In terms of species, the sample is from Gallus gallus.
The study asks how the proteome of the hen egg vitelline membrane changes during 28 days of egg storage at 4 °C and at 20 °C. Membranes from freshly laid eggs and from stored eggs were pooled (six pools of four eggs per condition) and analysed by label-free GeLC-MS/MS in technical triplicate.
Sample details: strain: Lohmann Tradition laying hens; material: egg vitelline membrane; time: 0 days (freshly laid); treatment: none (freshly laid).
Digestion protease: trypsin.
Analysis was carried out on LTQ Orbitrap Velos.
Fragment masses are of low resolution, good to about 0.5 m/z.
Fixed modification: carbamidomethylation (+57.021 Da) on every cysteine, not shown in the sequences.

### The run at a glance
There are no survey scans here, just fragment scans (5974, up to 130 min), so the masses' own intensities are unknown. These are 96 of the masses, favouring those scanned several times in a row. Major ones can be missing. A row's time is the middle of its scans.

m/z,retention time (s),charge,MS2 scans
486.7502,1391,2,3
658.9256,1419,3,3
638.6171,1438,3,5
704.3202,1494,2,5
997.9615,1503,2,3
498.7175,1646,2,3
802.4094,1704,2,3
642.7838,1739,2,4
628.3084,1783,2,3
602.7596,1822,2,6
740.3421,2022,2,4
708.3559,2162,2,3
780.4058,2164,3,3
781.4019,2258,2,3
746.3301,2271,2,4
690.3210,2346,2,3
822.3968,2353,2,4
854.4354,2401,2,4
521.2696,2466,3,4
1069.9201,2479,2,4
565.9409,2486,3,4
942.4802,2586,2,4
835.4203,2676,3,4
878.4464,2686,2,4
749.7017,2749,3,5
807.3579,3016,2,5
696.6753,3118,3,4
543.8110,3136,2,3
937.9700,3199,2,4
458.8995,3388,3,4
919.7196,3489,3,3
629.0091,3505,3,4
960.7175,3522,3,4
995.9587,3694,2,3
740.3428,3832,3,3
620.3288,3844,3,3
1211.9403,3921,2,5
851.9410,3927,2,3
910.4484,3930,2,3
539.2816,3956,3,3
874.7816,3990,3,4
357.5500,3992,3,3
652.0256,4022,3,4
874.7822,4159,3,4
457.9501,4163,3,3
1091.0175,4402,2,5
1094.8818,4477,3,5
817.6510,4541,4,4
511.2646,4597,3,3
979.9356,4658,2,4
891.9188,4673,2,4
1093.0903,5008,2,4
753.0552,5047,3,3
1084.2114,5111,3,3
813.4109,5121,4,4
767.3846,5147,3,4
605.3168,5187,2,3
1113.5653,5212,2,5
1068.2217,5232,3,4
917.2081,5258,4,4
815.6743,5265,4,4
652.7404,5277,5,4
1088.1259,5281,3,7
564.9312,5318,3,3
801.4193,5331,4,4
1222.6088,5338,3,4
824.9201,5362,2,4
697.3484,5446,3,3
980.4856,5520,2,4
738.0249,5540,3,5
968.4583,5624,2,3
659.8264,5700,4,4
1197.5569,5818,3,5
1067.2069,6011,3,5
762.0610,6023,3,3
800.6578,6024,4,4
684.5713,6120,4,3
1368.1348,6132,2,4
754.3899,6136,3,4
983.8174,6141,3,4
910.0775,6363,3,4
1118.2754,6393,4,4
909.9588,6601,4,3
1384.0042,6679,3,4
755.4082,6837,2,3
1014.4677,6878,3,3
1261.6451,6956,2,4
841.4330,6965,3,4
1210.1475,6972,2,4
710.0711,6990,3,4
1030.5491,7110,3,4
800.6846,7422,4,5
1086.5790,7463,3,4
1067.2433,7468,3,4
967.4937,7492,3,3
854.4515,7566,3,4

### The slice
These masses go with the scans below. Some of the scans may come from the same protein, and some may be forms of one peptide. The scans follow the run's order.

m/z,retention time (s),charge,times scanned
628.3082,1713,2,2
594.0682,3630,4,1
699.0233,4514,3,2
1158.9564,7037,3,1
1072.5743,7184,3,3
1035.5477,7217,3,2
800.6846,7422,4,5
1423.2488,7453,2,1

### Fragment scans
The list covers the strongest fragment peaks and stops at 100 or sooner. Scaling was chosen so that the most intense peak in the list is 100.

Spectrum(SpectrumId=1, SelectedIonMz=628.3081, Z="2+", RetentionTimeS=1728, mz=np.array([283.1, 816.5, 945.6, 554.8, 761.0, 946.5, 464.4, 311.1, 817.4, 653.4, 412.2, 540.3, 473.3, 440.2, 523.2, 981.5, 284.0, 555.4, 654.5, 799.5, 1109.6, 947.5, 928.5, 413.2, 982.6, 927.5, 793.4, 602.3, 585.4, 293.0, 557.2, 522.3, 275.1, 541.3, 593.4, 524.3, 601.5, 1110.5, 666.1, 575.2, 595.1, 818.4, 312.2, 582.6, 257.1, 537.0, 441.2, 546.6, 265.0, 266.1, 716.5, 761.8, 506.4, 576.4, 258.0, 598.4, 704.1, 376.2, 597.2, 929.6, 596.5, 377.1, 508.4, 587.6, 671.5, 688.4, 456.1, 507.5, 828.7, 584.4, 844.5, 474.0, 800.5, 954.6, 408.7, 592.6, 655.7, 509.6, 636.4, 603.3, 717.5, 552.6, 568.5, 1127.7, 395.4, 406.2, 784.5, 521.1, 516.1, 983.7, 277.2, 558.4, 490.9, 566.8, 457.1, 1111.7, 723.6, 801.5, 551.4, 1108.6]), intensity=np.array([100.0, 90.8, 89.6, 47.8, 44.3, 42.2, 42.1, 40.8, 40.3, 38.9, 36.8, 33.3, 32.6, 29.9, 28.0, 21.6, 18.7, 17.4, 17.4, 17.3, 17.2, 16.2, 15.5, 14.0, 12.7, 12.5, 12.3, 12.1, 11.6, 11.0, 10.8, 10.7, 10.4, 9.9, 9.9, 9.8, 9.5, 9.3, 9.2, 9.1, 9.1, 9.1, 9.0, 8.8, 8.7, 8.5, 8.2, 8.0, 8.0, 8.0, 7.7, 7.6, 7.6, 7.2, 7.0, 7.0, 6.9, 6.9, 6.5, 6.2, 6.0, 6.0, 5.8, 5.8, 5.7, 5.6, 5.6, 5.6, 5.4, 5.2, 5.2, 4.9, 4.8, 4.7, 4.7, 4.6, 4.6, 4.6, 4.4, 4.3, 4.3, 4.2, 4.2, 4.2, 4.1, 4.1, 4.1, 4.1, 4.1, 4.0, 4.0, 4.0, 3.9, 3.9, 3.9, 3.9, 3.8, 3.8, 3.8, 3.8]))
Proposed peptide: FYEYLQHQK - 99%
Assigned peaks: {"257.1": "y2-H2O", "275.1": "y2", "283.1": "a2", "311.1": "b2", "412.2": "y3 or a3", "440.2": "b3", "441.2": "b3 isotope", "473.3": "y7++", "523.2": "y4-NH3", "524.3": "y4-NH3 isotope", "540.3": "y4", "541.3": "y4 isotope", "554.8": "y8++", "636.4": "y5-NH3", "653.4": "y5", "654.5": "y5 isotope", "816.5": "y6", "817.4": "y6 isotope", "844.5": "b6", "945.6": "y7", "946.5": "y7 isotope", "981.5": "b7", "982.6": "b7 isotope", "1108.6": "y8", "1109.6": "b8", "1110.5": "b8 isotope"}

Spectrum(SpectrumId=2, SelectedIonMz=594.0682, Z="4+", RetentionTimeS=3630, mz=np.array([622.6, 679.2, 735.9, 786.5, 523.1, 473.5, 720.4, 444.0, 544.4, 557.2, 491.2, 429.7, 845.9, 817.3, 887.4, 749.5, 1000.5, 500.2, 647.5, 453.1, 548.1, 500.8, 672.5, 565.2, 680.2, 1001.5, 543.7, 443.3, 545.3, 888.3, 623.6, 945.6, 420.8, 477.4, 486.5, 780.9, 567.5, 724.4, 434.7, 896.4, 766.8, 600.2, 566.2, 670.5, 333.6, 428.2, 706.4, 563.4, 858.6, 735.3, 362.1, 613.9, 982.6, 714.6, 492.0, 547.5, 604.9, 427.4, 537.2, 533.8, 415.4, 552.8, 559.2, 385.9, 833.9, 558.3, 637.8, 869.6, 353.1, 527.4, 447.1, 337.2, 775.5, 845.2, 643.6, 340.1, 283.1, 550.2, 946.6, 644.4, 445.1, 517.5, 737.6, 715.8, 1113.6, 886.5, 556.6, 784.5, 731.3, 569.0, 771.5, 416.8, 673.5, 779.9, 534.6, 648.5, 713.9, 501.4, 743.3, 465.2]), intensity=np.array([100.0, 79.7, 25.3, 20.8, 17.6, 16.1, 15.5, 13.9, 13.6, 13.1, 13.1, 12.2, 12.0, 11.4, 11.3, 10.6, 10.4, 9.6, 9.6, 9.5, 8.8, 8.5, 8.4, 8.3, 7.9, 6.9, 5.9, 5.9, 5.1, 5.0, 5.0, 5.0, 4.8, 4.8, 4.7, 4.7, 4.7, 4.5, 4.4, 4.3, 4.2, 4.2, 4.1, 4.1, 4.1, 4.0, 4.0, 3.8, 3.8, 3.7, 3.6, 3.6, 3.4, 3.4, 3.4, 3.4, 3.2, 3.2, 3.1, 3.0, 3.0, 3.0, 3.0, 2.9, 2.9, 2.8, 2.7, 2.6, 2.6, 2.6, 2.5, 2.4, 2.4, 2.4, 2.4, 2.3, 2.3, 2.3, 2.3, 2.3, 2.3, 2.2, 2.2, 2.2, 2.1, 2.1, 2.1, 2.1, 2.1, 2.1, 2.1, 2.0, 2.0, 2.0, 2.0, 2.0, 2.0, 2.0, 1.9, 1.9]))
Proposed peptide: QSTEHTGYLLAQVSSVKQQIR - 99%
Assigned peaks: {"429.7": "y7++", "453.1": "y12+++ or b8++", "473.5": "y8++", "523.1": "y9++", "544.4": "y4", "545.3": "y4 isotope", "557.2": "b10-NH3++ or b10-H2O++", "565.2": "b5-H2O", "622.6": "y11++", "672.5": "y5", "673.5": "y5 isotope", "679.2": "y12++", "720.4": "y19+++", "735.9": "y13++", "749.5": "b14-H2O++ or y20+++", "771.5": "y6", "817.3": "y14++", "845.9": "y15++", "858.6": "y7", "945.6": "y8", "946.6": "y8 isotope", "1000.5": "b9-NH3", "1001.5": "b9-NH3 isotope"}

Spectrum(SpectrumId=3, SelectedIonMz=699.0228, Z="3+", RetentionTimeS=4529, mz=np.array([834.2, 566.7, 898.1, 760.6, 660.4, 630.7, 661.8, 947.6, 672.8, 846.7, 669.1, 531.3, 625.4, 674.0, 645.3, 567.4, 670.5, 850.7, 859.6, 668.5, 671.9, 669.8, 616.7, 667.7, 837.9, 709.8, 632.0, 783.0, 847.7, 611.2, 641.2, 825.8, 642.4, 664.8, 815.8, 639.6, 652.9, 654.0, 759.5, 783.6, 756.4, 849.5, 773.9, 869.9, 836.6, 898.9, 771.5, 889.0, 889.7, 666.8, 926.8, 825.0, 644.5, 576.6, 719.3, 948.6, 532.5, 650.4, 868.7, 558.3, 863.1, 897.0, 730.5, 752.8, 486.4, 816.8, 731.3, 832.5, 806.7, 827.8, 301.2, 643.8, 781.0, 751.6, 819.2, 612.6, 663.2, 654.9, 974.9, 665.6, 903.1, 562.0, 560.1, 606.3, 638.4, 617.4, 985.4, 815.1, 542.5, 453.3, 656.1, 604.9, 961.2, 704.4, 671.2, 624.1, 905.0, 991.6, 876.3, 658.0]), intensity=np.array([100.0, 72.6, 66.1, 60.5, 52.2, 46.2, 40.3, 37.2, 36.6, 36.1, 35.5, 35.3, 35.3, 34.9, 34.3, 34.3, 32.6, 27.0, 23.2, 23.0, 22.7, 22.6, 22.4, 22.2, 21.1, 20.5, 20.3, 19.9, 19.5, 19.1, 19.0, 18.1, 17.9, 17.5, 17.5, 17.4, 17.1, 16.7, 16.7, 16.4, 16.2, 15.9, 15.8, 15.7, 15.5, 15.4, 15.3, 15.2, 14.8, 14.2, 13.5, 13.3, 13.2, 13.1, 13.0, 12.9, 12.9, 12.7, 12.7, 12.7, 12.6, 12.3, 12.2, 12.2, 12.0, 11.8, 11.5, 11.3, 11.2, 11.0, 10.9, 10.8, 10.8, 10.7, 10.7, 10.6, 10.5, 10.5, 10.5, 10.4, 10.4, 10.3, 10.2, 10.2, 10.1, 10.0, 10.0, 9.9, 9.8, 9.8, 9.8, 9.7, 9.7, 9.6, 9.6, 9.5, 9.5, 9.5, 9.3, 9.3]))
Proposed peptide: SNVQFLFREQSVEGAVER - 99%
Assigned peaks: {"301.2": "b3", "531.3": "y5", "532.5": "y5 isotope", "625.4": "b10++", "630.7": "y11++", "660.4": "y6", "669.1": "b11++", "759.5": "y7", "760.6": "y13++", "783.0": "b13++", "834.2": "y14++", "836.6": "b7", "846.7": "y8 or b15++", "898.1": "y15++", "947.6": "y16++", "961.2": "b17++"}

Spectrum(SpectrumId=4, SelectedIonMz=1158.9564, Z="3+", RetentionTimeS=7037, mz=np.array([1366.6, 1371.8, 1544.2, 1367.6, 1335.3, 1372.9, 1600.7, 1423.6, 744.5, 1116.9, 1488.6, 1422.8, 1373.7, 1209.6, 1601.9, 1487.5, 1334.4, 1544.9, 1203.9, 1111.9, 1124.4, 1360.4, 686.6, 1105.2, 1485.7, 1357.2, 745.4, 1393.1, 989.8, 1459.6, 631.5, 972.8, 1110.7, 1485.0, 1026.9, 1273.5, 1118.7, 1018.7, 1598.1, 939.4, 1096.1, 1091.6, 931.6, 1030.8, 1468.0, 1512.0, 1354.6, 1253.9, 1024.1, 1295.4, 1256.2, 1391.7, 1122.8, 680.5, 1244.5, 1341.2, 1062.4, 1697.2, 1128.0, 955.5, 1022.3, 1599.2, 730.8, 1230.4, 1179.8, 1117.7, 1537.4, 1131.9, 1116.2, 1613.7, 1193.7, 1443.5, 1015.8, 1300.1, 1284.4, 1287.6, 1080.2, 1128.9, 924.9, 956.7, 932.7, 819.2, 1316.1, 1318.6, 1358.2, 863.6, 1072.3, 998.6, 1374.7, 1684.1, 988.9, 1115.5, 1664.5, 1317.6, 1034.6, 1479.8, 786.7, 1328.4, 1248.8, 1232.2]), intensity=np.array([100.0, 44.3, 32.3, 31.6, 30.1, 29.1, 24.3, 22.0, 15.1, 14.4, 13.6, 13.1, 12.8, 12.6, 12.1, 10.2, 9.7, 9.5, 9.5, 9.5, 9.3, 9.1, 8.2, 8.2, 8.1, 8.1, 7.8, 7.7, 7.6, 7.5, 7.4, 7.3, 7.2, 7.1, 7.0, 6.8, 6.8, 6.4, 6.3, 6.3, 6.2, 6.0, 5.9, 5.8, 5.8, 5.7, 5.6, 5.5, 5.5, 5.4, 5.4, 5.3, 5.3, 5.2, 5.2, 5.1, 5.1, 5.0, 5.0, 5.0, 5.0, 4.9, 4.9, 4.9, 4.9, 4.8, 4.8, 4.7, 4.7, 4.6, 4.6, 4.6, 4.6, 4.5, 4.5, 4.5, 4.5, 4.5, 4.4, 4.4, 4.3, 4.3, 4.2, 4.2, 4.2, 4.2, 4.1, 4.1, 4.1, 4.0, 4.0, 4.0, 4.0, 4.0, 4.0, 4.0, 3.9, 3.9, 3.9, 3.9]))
Proposed peptide: M[+15.9949]KILELPYASGDLSMLVLLPDEVSGLERIEK - 99%
Assigned peaks: {"631.5": "b5", "686.6": "y12++", "744.5": "b6", "745.4": "b6 isotope", "931.6": "y8", "932.7": "y8 isotope", "1357.2": "y25-H2O++", "1366.6": "y25++", "1371.8": "y12", "1372.9": "y12 isotope", "1422.8": "y26++", "1487.5": "y27++", "1544.2": "y28++ or b28++", "1600.7": "y29++ or b29++"}

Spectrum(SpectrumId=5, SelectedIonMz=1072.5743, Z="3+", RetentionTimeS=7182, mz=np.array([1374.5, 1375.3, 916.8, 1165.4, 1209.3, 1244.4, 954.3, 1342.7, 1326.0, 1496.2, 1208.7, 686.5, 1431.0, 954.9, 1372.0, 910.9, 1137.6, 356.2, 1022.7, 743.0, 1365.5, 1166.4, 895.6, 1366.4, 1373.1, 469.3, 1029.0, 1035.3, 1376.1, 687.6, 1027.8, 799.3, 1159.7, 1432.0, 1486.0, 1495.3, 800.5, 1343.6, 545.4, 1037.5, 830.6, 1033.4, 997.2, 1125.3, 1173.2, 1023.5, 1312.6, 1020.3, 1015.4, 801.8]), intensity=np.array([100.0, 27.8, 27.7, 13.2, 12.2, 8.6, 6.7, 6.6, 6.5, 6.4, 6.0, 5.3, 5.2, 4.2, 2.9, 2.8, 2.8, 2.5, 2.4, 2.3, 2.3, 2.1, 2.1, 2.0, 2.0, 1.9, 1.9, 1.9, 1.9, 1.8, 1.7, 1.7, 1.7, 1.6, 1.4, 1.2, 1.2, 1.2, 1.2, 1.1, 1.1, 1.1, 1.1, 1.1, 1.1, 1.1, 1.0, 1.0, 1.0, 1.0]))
Proposed peptide: ILELPYASGDLSM[+15.9949]LVLLPDEVSGLERIEK - 90%
Assigned peaks: {"356.2": "b3", "686.5": "y12++", "743.0": "y13++", "916.8": "y25+++", "954.3": "y26+++", "1022.7": "y18++", "1165.4": "y21++", "1208.7": "y22++", "1244.4": "y23++", "1326.0": "y24++", "1374.5": "y25++", "1431.0": "y26++"}

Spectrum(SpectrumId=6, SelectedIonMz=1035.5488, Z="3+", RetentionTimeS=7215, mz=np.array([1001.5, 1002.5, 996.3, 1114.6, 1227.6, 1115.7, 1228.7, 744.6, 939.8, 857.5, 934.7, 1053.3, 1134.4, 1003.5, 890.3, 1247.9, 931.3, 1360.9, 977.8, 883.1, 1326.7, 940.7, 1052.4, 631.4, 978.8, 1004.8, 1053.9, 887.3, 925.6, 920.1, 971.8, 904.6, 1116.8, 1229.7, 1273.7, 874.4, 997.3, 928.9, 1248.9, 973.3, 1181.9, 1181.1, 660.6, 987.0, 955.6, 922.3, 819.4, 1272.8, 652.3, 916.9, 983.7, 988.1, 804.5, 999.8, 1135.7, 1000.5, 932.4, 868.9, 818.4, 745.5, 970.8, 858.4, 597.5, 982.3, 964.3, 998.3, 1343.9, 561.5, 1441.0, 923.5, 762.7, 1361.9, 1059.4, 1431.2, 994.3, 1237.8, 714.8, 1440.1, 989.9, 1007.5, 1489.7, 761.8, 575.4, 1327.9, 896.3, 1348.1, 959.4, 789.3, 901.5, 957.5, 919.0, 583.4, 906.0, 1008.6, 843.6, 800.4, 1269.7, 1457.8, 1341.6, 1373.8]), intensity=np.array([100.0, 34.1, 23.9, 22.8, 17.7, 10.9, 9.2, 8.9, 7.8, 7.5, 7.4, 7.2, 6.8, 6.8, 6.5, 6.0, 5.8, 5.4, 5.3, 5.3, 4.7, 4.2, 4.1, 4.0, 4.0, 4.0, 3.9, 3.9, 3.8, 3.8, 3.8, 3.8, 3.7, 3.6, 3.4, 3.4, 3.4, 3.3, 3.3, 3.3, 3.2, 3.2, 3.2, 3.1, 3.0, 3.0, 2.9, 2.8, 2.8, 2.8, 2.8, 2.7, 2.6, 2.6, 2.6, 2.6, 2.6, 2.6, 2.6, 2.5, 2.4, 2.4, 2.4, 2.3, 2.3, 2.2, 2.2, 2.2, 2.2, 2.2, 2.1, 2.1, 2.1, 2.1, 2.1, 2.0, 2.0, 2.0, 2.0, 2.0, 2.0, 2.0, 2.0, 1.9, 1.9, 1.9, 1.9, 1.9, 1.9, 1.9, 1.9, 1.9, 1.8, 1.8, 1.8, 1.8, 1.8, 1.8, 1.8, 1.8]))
Against scan 4, this peptide measures about 370.22 Da lighter. Recurring here: that scan's b5 and b6. Shifted by that mass, divided by the ion's charge: scan 4's y12 to 1001.5 (y9 here), y25++ to 1181.1 (y22++ here), y26++ to 1237.8 (y23++ here).
Proposed peptide: M[+15.9949]KILELPYASGDLSMLVLLPDEVSGLER - 90%
Assigned peaks: {"631.4": "b5", "744.6": "b6", "745.5": "b6 isotope", "904.6": "y8", "996.3": "b18++", "1001.5": "y9", "1002.5": "y9 isotope", "1114.6": "y10", "1115.7": "y10 isotope", "1181.1": "y22++", "1227.6": "y11", "1228.7": "y11 isotope", "1237.8": "y23++", "1326.7": "y12", "1327.9": "y12 isotope"}

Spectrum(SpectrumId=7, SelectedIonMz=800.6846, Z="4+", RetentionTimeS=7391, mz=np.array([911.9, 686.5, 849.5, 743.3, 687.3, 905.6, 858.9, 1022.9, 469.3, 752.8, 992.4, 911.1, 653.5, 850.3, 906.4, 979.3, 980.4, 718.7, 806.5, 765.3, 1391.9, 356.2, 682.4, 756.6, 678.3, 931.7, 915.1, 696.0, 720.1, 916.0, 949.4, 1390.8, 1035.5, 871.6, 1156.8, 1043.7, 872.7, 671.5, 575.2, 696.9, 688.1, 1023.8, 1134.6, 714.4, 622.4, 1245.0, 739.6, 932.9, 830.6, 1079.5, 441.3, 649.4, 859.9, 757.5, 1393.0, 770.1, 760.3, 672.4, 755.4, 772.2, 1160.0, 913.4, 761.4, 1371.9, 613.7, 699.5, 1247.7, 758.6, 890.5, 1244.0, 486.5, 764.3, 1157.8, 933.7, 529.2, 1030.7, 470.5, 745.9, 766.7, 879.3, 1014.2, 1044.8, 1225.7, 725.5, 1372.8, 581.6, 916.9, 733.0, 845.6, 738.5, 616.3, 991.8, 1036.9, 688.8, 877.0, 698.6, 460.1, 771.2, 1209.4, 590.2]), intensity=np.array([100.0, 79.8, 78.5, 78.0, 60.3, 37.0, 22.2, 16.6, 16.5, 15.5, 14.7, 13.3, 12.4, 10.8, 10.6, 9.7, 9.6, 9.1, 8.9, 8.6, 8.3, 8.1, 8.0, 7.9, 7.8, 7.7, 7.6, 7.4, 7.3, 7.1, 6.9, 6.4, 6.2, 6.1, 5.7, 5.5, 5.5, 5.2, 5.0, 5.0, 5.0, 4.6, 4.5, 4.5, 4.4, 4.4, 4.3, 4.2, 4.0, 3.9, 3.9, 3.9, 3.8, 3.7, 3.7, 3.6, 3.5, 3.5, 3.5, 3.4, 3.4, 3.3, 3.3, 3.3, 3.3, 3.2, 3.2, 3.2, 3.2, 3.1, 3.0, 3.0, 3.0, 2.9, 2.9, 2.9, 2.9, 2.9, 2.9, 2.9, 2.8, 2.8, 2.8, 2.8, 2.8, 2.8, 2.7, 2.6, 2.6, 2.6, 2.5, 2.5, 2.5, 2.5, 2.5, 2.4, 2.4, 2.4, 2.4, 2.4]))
Compared with scan 5, this peptide measures about 15.99 Da lighter. The peaks in common include that scan's b3 and y12++. Moved by the same mass, divided by the ion's charge: that scan's y25+++ to 911.1.
Proposed peptide: ILELPYASGDLSMLVLLPDEVSGLERIEK - 99%
Assigned peaks: {"356.2": "b3", "469.3": "b4", "470.5": "b4 isotope", "686.5": "y12++", "743.3": "b14-H2O++ or y13++", "752.8": "b14++ or y20+++", "849.5": "y15++ or b16-H2O++", "858.9": "b16++", "905.6": "y16++", "911.1": "y25+++", "1030.7": "y9", "1390.8": "b13"}

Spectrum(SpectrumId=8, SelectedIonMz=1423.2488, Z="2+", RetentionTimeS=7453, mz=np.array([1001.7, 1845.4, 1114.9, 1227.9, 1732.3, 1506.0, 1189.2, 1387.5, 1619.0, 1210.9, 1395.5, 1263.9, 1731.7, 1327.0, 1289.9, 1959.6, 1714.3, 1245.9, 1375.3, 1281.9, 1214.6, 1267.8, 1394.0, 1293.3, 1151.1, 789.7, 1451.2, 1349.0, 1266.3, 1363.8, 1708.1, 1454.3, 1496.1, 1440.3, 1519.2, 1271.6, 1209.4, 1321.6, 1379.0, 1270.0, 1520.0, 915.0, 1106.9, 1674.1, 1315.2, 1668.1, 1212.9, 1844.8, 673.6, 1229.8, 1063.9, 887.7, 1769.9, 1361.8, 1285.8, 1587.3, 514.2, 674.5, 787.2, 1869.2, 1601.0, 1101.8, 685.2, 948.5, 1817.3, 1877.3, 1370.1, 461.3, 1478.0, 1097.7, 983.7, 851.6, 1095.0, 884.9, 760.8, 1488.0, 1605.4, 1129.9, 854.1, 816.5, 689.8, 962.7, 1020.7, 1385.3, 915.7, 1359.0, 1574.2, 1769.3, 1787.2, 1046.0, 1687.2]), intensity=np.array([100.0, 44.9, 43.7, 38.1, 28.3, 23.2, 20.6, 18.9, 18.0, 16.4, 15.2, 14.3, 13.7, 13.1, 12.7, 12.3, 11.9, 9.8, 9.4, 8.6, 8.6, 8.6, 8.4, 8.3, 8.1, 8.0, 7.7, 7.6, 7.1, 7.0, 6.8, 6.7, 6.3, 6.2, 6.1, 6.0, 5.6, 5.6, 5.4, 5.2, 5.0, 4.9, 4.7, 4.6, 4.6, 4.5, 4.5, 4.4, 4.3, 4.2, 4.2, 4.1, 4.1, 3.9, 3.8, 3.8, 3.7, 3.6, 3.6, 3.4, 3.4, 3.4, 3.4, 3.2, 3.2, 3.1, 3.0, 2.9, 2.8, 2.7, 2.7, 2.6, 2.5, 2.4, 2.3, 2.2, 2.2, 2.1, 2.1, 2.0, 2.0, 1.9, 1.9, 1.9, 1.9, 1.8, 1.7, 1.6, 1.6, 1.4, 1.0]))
Compared with scan 6, the neutral mass is about 259.14 Da lighter. The peaks in common include that scan's y9, y10, y11 and y12.
Proposed peptide: ILELPYASGDLSM[+15.9949]LVLLPDEVSGLER - 90%
Assigned peaks: {"789.7": "y7", "983.7": "y9-H2O", "1001.7": "y9", "1114.9": "y10", "1189.2": "y22++", "1210.9": "y11-NH3", "1227.9": "y11", "1245.9": "y23++", "1327.0": "y12", "1379.0": "a13", "1601.0": "b15-H2O", "1619.0": "b15", "1674.1": "y15", "1714.3": "b16-H2O", "1732.3": "b16", "1769.3": "y16-H2O", "1817.3": "a17", "1845.4": "b17"}

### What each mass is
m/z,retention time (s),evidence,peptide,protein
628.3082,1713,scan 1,FYEYLQHQK,Ovocalyxin-32 (Q90YI1)
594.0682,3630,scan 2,QSTEHTGYLLAQVSSVKQQIR,Ovocalyxin-32 (Q90YI1)
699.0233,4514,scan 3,SNVQFLFREQSVEGAVER,Retinoic acid receptor responder protein 2 (A0A0K0PUH6)
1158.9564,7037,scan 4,M[+15.9949]KILELPYASGDLSMLVLLPDEVSGLERIEK,SERPINB14B
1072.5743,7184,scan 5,ILELPYASGDLSM[+15.9949]LVLLPDEVSGLERIEK,SERPINB14B
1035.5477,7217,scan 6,M[+15.9949]KILELPYASGDLSMLVLLPDEVSGLER,SERPINB14B
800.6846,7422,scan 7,ILELPYASGDLSMLVLLPDEVSGLERIEK,SERPINB14B
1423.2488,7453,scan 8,ILELPYASGDLSM[+15.9949]LVLLPDEVSGLER,SERPINB14B

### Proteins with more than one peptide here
- Scans 1 and 2: 2 peptides of Ovocalyxin-32 (Q90YI1). These scans cover residues 139-147 and 184-204 of its 275 residues.
- Scans 4, 5, 6, 7 and 8: 4 peptides of Ovalbumin-related protein Y (SERPINB14B, P01014). These scans cover residues 228-258 of its 388 residues.